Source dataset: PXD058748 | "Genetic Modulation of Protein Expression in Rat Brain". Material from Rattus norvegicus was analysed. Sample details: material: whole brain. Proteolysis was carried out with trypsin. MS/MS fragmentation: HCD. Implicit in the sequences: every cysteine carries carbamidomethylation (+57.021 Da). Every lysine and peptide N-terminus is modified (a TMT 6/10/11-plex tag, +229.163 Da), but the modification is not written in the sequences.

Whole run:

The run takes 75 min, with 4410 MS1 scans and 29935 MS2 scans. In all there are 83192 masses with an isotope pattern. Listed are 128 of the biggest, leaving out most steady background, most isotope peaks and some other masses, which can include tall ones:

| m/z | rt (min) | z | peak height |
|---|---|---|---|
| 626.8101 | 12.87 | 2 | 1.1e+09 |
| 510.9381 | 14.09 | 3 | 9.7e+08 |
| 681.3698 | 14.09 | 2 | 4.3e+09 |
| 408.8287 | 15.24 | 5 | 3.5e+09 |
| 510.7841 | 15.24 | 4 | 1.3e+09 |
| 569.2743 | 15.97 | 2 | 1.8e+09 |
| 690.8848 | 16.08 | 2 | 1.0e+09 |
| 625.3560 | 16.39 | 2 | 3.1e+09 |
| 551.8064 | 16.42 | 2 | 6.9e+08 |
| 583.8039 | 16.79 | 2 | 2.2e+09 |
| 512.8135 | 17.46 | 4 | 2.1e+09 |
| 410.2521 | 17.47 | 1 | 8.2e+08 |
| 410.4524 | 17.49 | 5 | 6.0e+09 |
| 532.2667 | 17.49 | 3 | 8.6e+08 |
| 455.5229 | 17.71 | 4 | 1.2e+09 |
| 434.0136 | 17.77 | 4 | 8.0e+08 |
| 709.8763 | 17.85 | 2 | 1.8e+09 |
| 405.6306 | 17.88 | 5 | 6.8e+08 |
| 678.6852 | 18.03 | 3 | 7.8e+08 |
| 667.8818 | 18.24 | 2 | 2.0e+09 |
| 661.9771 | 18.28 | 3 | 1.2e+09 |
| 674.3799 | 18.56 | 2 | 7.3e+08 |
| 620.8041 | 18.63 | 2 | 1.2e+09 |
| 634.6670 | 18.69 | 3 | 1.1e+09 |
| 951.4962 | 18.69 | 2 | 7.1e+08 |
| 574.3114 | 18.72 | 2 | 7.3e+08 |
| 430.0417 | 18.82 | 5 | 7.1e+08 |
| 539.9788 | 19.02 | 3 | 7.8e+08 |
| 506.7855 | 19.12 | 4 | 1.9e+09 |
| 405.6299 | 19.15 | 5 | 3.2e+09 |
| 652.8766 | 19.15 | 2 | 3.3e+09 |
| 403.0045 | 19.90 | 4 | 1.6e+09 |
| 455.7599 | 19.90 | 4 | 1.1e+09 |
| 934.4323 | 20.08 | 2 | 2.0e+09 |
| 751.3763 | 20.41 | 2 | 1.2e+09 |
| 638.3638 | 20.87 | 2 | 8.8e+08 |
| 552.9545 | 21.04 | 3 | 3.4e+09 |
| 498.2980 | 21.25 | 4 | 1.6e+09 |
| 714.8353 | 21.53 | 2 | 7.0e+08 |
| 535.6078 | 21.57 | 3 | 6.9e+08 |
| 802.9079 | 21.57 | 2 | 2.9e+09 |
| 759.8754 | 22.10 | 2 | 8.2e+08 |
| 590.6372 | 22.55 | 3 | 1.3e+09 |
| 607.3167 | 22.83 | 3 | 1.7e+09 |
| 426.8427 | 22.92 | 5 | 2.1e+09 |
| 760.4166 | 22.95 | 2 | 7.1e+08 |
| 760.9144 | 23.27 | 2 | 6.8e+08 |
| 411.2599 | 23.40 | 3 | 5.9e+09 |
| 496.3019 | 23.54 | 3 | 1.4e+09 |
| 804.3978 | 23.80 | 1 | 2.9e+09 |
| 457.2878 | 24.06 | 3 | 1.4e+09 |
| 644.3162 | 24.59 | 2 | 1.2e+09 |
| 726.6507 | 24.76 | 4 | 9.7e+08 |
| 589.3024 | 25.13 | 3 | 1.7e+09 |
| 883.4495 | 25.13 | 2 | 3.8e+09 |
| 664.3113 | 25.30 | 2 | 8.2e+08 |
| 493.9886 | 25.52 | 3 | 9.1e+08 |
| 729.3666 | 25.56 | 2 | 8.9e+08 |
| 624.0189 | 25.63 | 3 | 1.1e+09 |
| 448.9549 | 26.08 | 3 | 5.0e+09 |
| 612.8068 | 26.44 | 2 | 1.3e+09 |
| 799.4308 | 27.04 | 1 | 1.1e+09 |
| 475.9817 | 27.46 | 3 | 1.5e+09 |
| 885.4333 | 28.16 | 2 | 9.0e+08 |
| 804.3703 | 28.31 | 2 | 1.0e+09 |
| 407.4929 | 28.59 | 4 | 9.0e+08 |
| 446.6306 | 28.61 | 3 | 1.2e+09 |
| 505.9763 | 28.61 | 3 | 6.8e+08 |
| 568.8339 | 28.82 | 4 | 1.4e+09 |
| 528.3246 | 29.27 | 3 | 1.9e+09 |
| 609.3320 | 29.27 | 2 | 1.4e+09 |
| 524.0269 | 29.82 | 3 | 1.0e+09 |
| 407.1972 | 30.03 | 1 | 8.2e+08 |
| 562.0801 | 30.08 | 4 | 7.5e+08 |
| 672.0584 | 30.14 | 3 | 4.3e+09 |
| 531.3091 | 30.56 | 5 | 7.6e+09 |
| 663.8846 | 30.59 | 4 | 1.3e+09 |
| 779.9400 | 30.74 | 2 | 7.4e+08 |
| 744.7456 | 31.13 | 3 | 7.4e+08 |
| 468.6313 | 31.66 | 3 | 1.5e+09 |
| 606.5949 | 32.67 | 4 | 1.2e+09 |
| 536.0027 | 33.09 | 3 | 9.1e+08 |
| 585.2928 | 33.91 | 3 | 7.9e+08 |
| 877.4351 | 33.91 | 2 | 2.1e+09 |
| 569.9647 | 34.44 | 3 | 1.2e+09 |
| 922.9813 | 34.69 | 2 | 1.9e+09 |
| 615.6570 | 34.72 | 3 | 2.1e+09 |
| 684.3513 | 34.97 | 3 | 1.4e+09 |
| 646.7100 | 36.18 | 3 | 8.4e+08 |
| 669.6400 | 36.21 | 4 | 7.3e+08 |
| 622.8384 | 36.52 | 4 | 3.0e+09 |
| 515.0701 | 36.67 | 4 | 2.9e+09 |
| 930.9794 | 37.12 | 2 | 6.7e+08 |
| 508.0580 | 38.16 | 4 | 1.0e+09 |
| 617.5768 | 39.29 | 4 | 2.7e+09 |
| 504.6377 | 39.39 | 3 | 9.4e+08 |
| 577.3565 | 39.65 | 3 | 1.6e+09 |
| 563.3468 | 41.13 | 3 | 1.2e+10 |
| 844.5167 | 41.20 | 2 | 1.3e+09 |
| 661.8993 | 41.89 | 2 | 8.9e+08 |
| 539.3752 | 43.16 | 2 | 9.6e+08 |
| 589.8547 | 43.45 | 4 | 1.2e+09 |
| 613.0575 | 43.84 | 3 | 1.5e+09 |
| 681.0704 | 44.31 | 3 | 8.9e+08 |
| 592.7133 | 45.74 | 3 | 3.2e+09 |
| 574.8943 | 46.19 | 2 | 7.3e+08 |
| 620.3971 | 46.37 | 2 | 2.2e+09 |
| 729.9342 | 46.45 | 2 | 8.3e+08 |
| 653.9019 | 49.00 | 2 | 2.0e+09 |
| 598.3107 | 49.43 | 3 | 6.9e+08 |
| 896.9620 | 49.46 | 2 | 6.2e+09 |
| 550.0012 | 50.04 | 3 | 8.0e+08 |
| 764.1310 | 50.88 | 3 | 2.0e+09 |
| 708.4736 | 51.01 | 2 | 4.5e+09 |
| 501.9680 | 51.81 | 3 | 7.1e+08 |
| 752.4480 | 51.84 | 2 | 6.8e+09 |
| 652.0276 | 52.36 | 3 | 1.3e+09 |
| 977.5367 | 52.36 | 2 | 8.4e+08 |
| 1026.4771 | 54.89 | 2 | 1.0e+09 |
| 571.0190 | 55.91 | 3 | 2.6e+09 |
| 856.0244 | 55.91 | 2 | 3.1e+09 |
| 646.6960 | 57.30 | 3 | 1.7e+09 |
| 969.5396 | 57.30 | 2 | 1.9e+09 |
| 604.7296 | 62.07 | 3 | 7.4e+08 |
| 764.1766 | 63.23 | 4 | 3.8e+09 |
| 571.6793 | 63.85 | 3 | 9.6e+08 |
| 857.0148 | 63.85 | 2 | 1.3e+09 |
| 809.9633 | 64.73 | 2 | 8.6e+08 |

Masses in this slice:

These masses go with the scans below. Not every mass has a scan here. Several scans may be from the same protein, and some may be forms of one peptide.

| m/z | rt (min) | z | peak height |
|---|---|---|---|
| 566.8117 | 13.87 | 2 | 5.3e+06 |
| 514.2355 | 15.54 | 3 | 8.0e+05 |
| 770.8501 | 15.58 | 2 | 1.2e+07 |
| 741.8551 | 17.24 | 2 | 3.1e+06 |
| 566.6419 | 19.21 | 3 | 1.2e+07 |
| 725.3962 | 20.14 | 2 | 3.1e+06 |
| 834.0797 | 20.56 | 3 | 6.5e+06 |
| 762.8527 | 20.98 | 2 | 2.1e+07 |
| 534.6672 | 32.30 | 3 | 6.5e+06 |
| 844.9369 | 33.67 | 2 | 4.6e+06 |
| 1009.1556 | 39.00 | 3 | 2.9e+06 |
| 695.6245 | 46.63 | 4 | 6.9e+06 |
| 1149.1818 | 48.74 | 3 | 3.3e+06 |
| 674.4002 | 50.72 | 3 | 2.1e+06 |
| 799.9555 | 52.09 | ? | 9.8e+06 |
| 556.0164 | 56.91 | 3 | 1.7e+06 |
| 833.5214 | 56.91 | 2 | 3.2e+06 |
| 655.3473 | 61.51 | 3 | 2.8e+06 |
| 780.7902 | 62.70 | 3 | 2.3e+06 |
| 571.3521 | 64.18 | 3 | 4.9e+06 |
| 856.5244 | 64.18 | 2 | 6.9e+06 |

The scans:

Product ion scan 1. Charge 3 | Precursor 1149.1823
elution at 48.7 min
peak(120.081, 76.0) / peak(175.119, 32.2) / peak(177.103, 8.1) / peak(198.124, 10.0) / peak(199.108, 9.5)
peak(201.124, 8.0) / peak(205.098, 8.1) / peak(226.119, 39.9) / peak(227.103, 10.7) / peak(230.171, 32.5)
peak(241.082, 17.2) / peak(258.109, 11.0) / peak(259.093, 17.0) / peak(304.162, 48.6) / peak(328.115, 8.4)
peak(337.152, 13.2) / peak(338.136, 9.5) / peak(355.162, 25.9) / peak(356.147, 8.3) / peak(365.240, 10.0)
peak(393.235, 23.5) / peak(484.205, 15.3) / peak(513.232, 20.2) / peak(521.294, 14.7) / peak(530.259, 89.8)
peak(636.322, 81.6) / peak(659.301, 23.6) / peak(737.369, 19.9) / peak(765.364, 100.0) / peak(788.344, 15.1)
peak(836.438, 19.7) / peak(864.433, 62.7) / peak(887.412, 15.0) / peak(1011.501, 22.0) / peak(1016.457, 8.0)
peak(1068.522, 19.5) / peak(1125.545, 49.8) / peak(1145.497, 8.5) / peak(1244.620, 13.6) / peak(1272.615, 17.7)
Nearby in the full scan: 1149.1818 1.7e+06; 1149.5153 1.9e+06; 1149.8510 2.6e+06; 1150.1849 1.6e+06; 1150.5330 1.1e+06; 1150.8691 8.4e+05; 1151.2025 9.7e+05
Identified fragments: {"120.08": "F immonium", "175.12": "y1", "177.10": "int. FG-CO", "198.12": "int. PQ-CO", "199.11": "int. EP-CO", "201.12": "int. VT", "205.10": "int. FG", "226.12": "int. PQ", "227.10": "int. EP", "230.17": "cleaved tag", "241.08": "int. EE-H2O", "258.11": "int. QE", "259.09": "int. EE", "304.16": "y2", "337.15": "int. EPQ-H2O", "338.14": "int. EEP-H2O", "355.16": "int. EPQ", "356.15": "int. EEP", "365.24": "a1", "393.24": "b1", "484.21": "int. EPQE", "513.23": "y4-NH3", "521.29": "b2", "530.26": "y4", "636.32": "b3", "659.30": "y5", "737.37": "a4", "765.36": "b4", "788.34": "y6", "836.44": "a5", "864.43": "b5", "887.41": "y7", "1011.50": "b6", "1016.46": "y8", "1068.52": "b7", "1125.55": "b8", "1145.50": "y9", "1244.62": "a9", "1272.62": "b9"}
Assignment: YQDEVFGGFVTEPQEESEEEVEEPEER, very strong, 99%

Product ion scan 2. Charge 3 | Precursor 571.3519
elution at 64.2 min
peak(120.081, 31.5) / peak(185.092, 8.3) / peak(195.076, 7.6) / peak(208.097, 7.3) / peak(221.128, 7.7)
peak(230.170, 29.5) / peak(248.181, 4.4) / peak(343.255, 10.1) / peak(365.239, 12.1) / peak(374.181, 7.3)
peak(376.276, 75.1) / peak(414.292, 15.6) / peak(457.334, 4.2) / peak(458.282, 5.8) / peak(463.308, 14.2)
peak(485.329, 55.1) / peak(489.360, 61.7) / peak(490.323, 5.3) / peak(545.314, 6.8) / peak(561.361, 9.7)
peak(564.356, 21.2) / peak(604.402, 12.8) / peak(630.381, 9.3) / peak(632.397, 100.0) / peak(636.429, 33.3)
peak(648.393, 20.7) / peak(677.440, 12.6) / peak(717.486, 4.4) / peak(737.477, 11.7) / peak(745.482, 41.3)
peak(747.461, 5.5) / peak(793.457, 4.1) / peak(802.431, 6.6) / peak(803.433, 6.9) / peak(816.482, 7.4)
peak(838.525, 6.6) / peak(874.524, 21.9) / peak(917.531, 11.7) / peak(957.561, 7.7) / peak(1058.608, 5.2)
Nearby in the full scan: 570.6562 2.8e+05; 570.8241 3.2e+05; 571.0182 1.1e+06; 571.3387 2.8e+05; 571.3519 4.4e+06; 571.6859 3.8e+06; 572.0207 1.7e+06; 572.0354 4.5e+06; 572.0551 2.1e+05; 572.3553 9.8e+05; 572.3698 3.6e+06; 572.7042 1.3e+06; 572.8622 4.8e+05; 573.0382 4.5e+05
Identified fragments: {"120.08": "F immonium", "230.17": "cleaved tag", "343.26": "b1", "376.28": "y1", "414.29": "b2", "457.33": "a3", "485.33": "b3", "489.36": "y2", "604.40": "a4", "632.40": "b4", "636.43": "y3", "717.49": "a5", "737.48": "y4", "745.48": "b5", "838.53": "y5", "874.52": "b6", "957.56": "b7-H2O", "1058.61": "b8-H2O"}
Assignment: LAAFLETTFLK, very strong, 99%
Probable second peptide in the scan: FLASVSTVLTSK/3 at m/z 571.02, with y2 463.31, b2 490.32, b3 561.36, y3 564.36, b4 648.39, y4 677.44, b5 747.46

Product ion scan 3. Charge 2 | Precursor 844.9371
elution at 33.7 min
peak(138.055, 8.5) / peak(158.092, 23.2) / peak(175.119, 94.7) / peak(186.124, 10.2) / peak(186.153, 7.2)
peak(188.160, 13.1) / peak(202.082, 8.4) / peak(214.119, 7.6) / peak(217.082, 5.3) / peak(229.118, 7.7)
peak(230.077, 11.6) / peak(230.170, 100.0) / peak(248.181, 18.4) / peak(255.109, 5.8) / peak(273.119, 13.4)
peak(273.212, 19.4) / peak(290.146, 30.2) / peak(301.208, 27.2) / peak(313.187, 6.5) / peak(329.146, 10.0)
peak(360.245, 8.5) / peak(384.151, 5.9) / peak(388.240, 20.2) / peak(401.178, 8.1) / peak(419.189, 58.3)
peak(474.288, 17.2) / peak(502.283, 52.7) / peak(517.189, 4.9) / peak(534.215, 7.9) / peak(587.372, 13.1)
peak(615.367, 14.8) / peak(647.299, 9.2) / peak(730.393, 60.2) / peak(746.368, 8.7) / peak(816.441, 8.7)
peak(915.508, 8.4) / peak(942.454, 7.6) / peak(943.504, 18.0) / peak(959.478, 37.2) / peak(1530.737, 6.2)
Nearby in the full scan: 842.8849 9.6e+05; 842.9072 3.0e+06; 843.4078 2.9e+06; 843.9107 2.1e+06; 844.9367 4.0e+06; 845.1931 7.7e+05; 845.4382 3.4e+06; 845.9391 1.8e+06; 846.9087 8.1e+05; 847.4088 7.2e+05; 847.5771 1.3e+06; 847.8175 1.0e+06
Identified fragments: {"158.09": "y1-NH3", "175.12": "y1", "186.12": "int. NV-CO", "202.08": "int. SN", "214.12": "int. NV", "229.12": "int. ID", "230.08": "int. DN", "230.17": "cleaved tag", "273.12": "y2-NH3", "273.21": "a1", "290.15": "y2", "301.21": "b1", "313.19": "int. NVV", "329.15": "int. DNV", "360.25": "a2", "388.24": "b2", "401.18": "y3-H2O", "419.19": "y3", "474.29": "a3", "502.28": "b3", "517.19": "y4-NH3", "534.22": "y4", "587.37": "a4", "615.37": "b4", "647.30": "y5", "730.39": "b5", "746.37": "y6", "915.51": "a7", "942.45": "y8-NH3", "943.50": "b7", "959.48": "y8"}
Assignment: ASNIDNVVLDEDR, very strong, 99%

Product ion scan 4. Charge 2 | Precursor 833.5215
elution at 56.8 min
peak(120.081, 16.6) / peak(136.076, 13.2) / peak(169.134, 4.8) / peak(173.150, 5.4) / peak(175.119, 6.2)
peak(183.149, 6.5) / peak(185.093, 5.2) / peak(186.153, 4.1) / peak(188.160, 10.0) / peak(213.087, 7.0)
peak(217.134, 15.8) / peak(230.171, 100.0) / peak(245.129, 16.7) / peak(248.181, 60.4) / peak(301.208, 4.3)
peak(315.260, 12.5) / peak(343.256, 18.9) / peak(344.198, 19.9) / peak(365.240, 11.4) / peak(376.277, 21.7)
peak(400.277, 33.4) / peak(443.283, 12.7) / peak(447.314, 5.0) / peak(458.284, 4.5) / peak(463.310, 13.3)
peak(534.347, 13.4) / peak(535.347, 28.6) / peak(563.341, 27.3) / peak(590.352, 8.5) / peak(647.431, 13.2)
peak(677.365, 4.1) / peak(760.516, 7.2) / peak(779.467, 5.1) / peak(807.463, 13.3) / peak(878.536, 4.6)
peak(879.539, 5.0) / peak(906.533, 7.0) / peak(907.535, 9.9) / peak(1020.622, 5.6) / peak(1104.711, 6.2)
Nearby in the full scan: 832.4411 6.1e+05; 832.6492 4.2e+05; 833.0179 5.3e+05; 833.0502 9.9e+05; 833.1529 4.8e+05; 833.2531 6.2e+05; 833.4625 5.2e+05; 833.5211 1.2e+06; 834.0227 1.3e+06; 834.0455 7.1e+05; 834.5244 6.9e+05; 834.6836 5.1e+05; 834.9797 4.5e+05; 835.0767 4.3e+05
Identified fragments: {"120.08": "F immonium", "136.08": "Y immonium", "217.13": "int. PF-CO", "230.17": "cleaved tag", "245.13": "int. PF", "315.26": "a1", "343.26": "b1", "344.20": "int. PFV", "376.28": "y1", "400.28": "b2", "463.31": "y2", "534.35": "y3", "535.35": "a3", "563.34": "b3", "647.43": "y4", "760.52": "y5", "779.47": "a5", "807.46": "b5", "878.54": "a6", "879.54": "a6 M+1", "906.53": "b6"}
Assignment: LGYPFVIIASK, very strong, 99%

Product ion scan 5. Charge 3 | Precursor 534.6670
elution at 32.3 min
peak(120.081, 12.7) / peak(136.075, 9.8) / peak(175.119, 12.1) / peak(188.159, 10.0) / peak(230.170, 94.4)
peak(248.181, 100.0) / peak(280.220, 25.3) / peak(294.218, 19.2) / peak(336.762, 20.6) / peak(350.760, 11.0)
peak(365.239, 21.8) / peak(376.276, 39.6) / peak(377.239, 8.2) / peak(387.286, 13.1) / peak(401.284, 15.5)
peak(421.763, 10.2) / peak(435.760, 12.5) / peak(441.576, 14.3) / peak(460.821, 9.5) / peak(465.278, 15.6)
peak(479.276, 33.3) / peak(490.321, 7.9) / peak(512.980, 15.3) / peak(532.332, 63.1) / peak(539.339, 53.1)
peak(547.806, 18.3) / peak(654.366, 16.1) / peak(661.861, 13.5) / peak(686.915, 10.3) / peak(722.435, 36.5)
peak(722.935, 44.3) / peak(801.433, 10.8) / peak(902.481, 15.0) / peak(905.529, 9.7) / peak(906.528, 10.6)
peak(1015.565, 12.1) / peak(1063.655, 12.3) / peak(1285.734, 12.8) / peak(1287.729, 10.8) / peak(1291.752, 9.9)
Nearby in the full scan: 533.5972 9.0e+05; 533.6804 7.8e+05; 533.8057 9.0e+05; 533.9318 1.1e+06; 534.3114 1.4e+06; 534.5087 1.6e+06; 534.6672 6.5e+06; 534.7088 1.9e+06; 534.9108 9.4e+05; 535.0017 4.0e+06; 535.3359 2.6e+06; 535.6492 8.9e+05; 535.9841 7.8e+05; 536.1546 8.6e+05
Identified fragments: {"120.08": "F immonium", "136.08": "Y immonium", "230.17": "cleaved tag", "294.22": "b1++", "350.76": "b2++", "376.28": "y1", "401.28": "b3++", "532.33": "b5++", "539.34": "y2", "654.37": "y3", "801.43": "y4", "902.48": "y5", "1015.57": "y6", "1063.66": "b5"}
Assignment: KLTFDYK, very strong, 99%

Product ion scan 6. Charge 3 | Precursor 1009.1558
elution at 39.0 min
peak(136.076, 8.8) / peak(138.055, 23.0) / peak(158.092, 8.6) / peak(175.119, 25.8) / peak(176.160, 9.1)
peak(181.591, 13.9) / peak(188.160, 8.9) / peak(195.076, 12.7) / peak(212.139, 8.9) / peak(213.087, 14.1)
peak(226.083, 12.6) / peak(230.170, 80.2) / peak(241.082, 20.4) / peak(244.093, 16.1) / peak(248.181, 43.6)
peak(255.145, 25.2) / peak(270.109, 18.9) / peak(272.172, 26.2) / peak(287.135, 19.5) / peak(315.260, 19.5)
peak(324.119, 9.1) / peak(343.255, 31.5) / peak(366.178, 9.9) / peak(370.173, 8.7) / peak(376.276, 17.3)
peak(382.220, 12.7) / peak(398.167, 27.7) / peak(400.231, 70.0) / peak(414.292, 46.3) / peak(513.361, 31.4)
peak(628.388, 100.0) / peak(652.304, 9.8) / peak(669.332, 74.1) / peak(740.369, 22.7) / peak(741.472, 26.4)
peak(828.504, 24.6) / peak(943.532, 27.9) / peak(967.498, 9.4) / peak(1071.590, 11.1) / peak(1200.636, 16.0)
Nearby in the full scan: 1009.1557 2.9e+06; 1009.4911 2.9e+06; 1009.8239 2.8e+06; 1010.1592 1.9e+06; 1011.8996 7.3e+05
Identified fragments: {"158.09": "y1-NH3", "175.12": "y1", "230.17": "cleaved tag", "244.09": "int. DQ", "255.15": "y2-NH3", "270.11": "int. PGD", "272.17": "y2", "315.26": "a1", "343.26": "b1", "382.22": "y3-H2O", "398.17": "int. PGDQ", "400.23": "y3", "414.29": "b2", "513.36": "b3", "628.39": "b4", "652.30": "y6-NH3", "669.33": "y6", "740.37": "y7", "741.47": "b5", "828.50": "b6", "943.53": "b7", "967.50": "y9", "1071.59": "b8", "1200.64": "b9"}
Assignment: IAVDLSDQEEETAGQNENLAPGDQPR, very strong, 99%

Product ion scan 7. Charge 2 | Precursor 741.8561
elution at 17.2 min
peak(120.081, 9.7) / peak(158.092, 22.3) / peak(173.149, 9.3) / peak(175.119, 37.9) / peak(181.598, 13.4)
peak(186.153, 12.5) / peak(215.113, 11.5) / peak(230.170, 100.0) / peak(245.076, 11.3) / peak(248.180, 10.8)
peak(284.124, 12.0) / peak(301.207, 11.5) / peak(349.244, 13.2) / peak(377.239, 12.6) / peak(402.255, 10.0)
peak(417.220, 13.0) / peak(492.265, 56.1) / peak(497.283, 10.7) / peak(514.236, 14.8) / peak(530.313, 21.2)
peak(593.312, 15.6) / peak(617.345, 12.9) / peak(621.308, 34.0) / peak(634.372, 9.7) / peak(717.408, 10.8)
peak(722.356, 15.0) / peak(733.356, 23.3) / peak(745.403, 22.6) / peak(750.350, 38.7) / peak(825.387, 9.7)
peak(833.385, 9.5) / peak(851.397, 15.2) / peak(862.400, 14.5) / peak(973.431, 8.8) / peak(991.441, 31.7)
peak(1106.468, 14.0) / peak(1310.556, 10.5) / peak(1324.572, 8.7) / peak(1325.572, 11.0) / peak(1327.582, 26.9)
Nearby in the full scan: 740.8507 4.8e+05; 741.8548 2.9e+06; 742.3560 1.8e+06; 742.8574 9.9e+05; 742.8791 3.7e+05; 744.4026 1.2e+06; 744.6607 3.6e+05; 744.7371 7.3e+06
Identified fragments: {"120.08": "F immonium", "158.09": "y1-NH3", "175.12": "y1", "215.11": "y2-NH3", "230.17": "cleaved tag", "245.08": "int. DE", "349.24": "a1", "377.24": "b1", "417.22": "y4", "492.27": "b2", "514.24": "y5-NH3", "593.31": "a3", "621.31": "b3", "722.36": "a4", "733.36": "y7", "750.35": "b4", "833.39": "b5-H2O", "851.40": "b5", "862.40": "y8", "973.43": "y9-H2O", "991.44": "y9", "1106.47": "y10"}
Assignment: FDEETTNGQGR, very strong, 99%

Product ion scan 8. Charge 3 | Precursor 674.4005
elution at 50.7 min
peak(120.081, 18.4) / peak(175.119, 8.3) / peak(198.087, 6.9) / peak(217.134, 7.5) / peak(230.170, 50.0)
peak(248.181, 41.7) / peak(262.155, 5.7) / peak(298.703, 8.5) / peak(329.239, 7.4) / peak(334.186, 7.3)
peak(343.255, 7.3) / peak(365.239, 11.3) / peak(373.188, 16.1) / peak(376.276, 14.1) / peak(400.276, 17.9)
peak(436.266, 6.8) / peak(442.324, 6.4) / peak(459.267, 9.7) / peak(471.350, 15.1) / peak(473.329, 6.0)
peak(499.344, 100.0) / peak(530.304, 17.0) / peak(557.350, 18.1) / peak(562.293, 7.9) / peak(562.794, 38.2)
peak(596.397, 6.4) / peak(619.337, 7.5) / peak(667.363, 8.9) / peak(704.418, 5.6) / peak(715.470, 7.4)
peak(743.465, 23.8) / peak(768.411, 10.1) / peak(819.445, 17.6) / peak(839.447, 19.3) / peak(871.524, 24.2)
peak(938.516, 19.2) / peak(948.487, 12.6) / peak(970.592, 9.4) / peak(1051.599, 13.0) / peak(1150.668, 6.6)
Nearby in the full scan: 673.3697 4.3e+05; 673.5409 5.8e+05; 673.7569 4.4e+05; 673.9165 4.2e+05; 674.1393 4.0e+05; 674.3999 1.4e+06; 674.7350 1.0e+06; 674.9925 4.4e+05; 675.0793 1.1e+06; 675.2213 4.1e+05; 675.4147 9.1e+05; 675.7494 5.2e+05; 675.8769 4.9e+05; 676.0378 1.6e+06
Identified fragments: {"120.08": "F immonium", "175.12": "y1", "230.17": "cleaved tag", "334.19": "y6++", "343.26": "b1", "373.19": "int. PFQ", "400.28": "b2", "459.27": "y4", "471.35": "a3", "499.34": "b3", "530.30": "y5", "596.40": "b4", "667.36": "y6", "715.47": "a5", "743.47": "b5", "768.41": "y7", "839.45": "y8", "871.52": "b6", "938.52": "y9", "970.59": "b7", "1051.60": "y10", "1150.67": "y11"}
Assignment: LGVPFQVLVATHAGLNR, very strong, 99%

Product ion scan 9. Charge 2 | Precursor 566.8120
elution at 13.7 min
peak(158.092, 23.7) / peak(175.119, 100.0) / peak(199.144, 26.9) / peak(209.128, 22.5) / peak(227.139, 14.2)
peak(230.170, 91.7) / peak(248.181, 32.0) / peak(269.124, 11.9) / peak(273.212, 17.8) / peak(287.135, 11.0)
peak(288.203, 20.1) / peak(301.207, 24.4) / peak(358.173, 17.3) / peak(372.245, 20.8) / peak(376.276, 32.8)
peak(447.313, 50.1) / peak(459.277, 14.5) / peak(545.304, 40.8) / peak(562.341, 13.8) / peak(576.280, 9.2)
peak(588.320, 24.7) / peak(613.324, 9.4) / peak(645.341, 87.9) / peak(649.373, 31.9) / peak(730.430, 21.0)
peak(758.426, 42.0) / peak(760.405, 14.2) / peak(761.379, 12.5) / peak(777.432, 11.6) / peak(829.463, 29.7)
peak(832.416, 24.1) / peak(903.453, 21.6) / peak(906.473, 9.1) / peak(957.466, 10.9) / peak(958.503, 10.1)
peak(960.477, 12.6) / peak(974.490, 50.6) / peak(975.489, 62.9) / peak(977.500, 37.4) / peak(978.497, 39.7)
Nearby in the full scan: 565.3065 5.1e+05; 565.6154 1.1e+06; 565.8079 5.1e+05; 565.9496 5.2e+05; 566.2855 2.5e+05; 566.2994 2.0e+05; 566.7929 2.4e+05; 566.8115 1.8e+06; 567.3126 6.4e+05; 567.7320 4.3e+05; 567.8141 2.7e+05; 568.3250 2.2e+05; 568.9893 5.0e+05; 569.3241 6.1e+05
Identified fragments: {"158.09": "y1-NH3", "175.12": "y1", "230.17": "cleaved tag", "273.21": "a1", "287.14": "y2-NH3", "301.21": "b1", "358.17": "y3-NH3", "372.25": "b2", "459.28": "b3", "545.30": "y5", "588.32": "b4", "645.34": "b5", "730.43": "a6", "758.43": "b6", "761.38": "y7", "829.46": "b7", "832.42": "y8", "958.50": "b8"}
Assignment: AASEGLAER, very strong, 99%

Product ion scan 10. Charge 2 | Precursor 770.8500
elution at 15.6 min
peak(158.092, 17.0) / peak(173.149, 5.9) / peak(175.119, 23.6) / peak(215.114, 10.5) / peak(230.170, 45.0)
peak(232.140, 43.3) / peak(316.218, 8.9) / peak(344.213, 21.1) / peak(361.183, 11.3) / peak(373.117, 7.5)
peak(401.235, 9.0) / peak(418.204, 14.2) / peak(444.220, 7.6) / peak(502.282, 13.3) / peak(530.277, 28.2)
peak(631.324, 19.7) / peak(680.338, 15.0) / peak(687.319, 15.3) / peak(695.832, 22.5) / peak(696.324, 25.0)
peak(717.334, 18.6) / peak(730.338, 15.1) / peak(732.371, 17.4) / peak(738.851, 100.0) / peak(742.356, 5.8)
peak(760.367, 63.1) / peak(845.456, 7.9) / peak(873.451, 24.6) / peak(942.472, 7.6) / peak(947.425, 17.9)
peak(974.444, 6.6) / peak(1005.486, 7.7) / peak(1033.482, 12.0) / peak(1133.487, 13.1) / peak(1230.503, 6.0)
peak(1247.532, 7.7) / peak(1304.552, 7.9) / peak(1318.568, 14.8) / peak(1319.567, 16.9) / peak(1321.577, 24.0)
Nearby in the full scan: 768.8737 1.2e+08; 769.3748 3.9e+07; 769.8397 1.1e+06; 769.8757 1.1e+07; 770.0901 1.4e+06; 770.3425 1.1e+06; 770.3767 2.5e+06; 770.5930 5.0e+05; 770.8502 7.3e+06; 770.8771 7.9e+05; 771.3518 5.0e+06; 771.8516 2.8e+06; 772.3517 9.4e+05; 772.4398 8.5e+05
Identified fragments: {"158.09": "y1-NH3", "175.12": "y1", "215.11": "y2-NH3", "230.17": "cleaved tag", "232.14": "y2", "316.22": "a1", "344.21": "b1", "361.18": "y3", "401.24": "b2", "444.22": "y4-CH4SO", "502.28": "a3", "530.28": "b3", "631.32": "b4", "717.33": "y6-CH4SO", "732.37": "a5", "738.85": "parent-CH4SO++", "742.36": "b5-H2O", "760.37": "b5", "845.46": "a6", "873.45": "b6", "947.43": "y8-CH4SO", "1005.49": "a7", "1033.48": "b7", "1133.49": "y10-CH4SO"}
Assignment: NGETELCM[Oxidation]EGR, very strong, 99%

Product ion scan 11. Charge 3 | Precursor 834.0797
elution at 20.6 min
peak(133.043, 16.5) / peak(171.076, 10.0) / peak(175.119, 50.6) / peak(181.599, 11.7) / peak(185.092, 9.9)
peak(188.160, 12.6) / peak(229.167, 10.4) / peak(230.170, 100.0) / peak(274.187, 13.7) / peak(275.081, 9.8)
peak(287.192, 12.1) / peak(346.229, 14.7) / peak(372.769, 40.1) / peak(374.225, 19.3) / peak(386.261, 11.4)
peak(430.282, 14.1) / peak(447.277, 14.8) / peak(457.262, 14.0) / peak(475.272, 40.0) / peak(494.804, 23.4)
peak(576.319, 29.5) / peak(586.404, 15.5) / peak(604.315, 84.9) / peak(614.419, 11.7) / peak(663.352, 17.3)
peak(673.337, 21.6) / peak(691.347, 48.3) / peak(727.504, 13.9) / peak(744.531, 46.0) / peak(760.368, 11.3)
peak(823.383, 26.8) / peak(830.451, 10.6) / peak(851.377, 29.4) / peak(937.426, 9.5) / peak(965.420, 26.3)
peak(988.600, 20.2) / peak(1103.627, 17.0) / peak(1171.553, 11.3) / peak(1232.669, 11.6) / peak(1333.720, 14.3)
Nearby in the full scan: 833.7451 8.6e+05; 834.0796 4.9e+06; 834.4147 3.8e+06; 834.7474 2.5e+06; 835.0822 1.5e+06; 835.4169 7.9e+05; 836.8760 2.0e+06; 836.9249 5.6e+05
Identified fragments: {"133.04": "C(cam) immonium", "175.12": "y1", "230.17": "cleaved tag", "274.19": "y2", "275.08": "int. CN", "287.19": "b1", "346.23": "a2", "372.77": "y4++", "374.23": "b2", "430.28": "y5++", "447.28": "a3", "457.26": "b3-H2O", "475.27": "b3", "494.80": "y6++", "576.32": "a4", "604.32": "b4", "614.42": "y3-NH3", "663.35": "a5", "673.34": "b5-H2O", "691.35": "b5", "727.50": "y4-NH3", "744.53": "y4", "823.38": "a6", "851.38": "b6", "937.43": "a7", "965.42": "b7", "988.60": "y6", "1103.63": "y7", "1232.67": "y8", "1333.72": "y9"}
Assignment: GSTESCNTTTEDEDLKVR, very strong, 99%

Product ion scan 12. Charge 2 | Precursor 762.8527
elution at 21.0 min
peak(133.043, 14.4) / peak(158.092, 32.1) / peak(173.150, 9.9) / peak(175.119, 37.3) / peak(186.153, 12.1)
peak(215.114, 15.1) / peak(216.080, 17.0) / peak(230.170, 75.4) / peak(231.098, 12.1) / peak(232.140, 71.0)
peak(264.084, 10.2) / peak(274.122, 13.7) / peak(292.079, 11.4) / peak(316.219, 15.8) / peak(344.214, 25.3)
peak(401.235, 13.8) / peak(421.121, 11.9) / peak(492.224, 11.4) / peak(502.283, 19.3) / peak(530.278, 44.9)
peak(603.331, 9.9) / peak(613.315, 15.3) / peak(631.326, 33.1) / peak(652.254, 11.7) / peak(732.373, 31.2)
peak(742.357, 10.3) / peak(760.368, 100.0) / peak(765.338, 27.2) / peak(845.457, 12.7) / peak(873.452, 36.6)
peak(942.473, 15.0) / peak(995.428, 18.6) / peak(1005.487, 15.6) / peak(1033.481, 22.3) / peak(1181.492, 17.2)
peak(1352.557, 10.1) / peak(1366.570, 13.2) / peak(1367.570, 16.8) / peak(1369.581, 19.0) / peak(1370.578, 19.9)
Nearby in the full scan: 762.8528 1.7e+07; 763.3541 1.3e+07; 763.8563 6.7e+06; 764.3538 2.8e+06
Compared with scan 10, the neutral mass is about 15.99 Da lighter. Recurring here: scan 10's b2, b3, b4, b5, b6, b7, y1 and y2.
Identified fragments: {"133.04": "C(cam) immonium", "158.09": "y1-NH3", "175.12": "y1", "215.11": "y2-NH3", "230.17": "cleaved tag", "231.10": "int. ET", "232.14": "y2", "264.08": "int. CM-CO", "274.12": "int. LC", "292.08": "int. CM", "316.22": "a1", "344.21": "b1", "401.24": "b2", "421.12": "int. CME", "492.22": "y4", "502.28": "a3", "530.28": "b3", "603.33": "a4", "613.32": "b4-H2O", "631.33": "b4", "652.25": "y5", "732.37": "a5", "742.36": "b5-H2O", "760.37": "b5", "765.34": "y6", "845.46": "a6", "873.45": "b6", "995.43": "y8", "1005.49": "a7", "1033.48": "b7", "1181.49": "y10"}
Assignment: NGETELCMEGR, very strong, 99%

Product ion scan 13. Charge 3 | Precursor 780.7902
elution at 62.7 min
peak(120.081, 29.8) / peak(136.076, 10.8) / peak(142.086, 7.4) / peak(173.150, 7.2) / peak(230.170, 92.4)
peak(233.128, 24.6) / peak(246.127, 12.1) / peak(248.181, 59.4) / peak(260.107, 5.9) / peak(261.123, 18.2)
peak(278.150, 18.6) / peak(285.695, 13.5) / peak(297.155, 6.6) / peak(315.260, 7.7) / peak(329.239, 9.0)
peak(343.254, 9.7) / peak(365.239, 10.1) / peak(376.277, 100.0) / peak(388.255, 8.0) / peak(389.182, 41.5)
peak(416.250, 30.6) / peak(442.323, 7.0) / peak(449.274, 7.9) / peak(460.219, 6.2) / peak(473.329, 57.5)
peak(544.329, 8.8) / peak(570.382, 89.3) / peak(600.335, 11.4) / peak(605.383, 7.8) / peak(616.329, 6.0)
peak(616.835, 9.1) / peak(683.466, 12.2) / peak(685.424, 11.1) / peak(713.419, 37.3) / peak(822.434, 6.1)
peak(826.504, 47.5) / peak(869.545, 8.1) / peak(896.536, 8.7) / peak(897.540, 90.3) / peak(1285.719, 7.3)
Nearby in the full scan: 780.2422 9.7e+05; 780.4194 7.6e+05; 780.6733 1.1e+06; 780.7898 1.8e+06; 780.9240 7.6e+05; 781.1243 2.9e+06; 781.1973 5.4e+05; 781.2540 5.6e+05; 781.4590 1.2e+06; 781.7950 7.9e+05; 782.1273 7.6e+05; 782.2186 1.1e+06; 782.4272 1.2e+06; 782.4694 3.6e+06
Identified fragments: {"136.08": "Y immonium", "230.17": "cleaved tag", "233.13": "int. PY-CO", "260.11": "int. VC", "261.12": "int. PY", "285.70": "y3++", "376.28": "y1", "388.26": "a1", "389.18": "int. PYQ", "416.25": "b1", "460.22": "int. APYQ", "473.33": "y2", "570.38": "y3", "600.34": "b3", "683.47": "y4", "685.42": "a4", "713.42": "b4", "826.50": "b5", "869.55": "a6", "897.54": "b6", "1285.72": "b9"}
Assignment: WPSLLAPYQVCIIPPK, very strong, 99%

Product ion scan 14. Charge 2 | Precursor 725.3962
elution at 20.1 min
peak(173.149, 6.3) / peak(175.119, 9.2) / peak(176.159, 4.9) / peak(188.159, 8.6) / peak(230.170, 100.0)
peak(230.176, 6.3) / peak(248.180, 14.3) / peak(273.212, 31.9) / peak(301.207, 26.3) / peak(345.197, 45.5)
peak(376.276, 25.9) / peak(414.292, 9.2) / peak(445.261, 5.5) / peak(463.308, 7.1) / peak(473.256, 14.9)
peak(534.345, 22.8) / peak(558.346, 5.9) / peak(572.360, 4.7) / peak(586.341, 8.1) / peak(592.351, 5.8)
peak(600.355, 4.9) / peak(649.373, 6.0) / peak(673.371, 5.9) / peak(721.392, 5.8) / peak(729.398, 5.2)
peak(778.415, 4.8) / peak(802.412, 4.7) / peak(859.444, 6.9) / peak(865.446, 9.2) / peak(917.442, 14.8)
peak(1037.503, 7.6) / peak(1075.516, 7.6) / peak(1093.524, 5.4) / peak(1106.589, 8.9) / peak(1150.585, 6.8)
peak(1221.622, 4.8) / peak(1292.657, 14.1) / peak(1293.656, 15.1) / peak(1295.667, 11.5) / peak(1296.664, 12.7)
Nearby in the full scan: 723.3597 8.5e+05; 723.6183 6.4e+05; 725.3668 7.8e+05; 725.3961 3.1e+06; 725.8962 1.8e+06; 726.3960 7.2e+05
Identified fragments: {"230.17": "cleaved tag", "273.21": "a1", "301.21": "b1", "376.28": "y1", "414.29": "b2", "572.36": "a4", "592.35": "y3", "600.36": "b4", "721.39": "y4", "729.40": "b5"}
Assignment: ALGEEESEK, very strong, 99%
Probable second peptide in the scan: DQLSEDASK/2 at m/z 725.89, with y2 463.31, b2 473.26, y3 534.35, b3 586.34, y4 649.37, b4 673.37, y5 778.42, b5 802.41, y6 865.45, b6 917.44, b8 1075.52, y8 1106.59

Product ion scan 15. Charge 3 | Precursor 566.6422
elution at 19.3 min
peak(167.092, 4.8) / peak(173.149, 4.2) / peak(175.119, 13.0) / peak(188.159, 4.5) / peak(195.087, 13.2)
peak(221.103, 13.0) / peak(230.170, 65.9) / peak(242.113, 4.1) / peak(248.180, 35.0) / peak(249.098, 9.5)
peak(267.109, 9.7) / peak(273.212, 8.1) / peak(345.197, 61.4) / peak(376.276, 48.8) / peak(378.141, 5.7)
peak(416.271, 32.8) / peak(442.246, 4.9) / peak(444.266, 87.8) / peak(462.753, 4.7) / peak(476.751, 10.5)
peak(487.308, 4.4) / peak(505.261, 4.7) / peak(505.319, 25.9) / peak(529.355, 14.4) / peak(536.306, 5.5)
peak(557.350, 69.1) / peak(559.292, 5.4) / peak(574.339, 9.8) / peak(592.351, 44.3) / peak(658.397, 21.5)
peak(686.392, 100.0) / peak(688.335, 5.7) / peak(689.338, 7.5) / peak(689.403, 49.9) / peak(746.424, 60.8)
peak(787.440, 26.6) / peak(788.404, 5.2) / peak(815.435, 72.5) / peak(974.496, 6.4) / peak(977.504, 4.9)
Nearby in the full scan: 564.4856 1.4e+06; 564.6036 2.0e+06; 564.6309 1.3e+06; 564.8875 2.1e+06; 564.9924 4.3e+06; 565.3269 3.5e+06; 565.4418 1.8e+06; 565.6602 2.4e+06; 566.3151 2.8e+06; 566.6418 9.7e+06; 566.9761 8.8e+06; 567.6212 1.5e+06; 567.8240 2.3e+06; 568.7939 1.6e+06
Identified fragments: {"167.09": "int. HG-CO", "195.09": "int. HG", "230.17": "cleaved tag", "242.11": "int. GPS", "249.10": "int. EH-H2O", "267.11": "int. EH", "345.20": "b1", "376.28": "y1", "416.27": "a2", "442.25": "y6++", "444.27": "b2", "476.75": "b6++", "487.31": "y2-H2O", "505.26": "b7++", "505.32": "y2", "529.36": "a3", "557.35": "b3", "574.34": "y3-H2O", "592.35": "y3", "658.40": "a4", "686.39": "b4", "689.40": "y4", "746.42": "y5", "787.44": "a5", "815.44": "b5"}
Assignment: DVIEEHGPSEK, very strong, 99%

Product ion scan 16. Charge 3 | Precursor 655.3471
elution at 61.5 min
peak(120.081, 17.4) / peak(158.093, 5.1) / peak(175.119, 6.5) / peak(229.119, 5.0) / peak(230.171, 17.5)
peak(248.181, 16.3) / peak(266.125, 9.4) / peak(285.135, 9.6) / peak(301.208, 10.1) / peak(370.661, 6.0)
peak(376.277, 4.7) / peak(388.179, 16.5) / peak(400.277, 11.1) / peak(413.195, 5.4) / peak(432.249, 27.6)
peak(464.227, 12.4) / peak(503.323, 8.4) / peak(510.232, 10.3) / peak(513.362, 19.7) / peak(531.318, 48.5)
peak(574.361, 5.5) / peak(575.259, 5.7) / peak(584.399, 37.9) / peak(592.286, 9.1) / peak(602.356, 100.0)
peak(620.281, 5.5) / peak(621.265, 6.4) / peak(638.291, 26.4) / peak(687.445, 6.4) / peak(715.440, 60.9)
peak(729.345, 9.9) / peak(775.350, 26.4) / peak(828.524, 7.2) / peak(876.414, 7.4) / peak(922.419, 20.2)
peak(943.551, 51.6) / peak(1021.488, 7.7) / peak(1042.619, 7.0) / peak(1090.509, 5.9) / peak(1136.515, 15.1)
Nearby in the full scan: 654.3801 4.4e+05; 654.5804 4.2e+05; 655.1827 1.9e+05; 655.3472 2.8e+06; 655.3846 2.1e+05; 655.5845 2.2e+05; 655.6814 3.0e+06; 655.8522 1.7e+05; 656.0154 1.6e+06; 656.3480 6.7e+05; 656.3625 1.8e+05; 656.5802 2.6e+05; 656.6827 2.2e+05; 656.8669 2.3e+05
Identified fragments: {"158.09": "y1-NH3", "175.12": "y1", "230.17": "cleaved tag", "574.36": "a3", "602.36": "b3", "687.45": "a4", "715.44": "b4", "828.52": "b5", "1136.52": "y9"}
Assignment: LCVILEPM[Oxidation]QELMSR, weak, 60% / LCVILEPMQELM[Oxidation]SR, very weak, 30%
The fragments leave the site open.

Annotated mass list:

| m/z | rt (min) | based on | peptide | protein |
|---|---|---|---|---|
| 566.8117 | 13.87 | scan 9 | AASEGLAER | Trmt1 |
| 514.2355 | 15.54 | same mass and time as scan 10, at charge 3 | NGETELCM[Oxidation]EGR | Ahsa1 |
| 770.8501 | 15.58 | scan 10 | NGETELCM[Oxidation]EGR | Ahsa1 |
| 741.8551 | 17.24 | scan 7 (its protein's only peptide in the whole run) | FDEETTNGQGR | Tmod2 (rests on one peptide) |
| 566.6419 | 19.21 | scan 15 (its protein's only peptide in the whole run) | DVIEEHGPSEK | RNA-binding protein FXR1 (A0ABK0LNT8) (rests on one peptide) |
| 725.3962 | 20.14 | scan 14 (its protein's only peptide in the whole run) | ALGEEESEK | Zhx2 (rests on one peptide) |
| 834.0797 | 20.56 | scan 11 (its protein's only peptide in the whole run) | GSTESCNTTTEDEDLKVR | Camk2g (rests on one peptide) |
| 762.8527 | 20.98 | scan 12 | NGETELCMEGR | Ahsa1 |
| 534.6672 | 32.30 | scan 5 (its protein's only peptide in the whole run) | KLTFDYK | Ptpa (rests on one peptide) |
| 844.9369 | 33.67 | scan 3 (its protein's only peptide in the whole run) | ASNIDNVVLDEDR | Supt5h (rests on one peptide) |
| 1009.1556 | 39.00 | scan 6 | IAVDLSDQEEETAGQNENLAPGDQPR | Trmt1 |
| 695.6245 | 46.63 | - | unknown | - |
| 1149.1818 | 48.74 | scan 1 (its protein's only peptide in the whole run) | YQDEVFGGFVTEPQEESEEEVEEPEER | G3bp1 (rests on one peptide) |
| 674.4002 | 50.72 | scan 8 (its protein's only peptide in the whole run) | LGVPFQVLVATHAGLNR | Pnkp (rests on one peptide) |
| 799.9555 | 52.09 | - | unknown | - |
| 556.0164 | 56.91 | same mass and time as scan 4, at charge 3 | LGYPFVIIASK | Pars2 |
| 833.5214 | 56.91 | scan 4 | LGYPFVIIASK | Pars2 |
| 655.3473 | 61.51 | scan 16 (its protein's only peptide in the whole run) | LCVILEPM[Oxidation]QELMSR (site uncertain) | Ldb1 (rests on one peptide) |
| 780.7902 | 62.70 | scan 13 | WPSLLAPYQVCIIPPK | Pars2 |
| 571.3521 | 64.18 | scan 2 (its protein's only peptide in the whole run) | LAAFLETTFLK | Nrbp2 (rests on one peptide) |
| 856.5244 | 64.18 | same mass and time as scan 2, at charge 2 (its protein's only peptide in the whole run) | LAAFLETTFLK | Nrbp2 (rests on one peptide) |

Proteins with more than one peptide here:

- Scans 4 and 13: 2 peptides of Probable proline--tRNA ligase, mitochondrial (Pars2, Q5M7W7). These scans cover residues 363-378 and 428-438 of its 475 residues.
- Scans 6 and 9: 2 peptides of tRNA (guanine(26)-N(2))-dimethyltransferase (Trmt1, A0A140UHW6). These scans cover residues 116-141 and 570-578 of its 663 residues.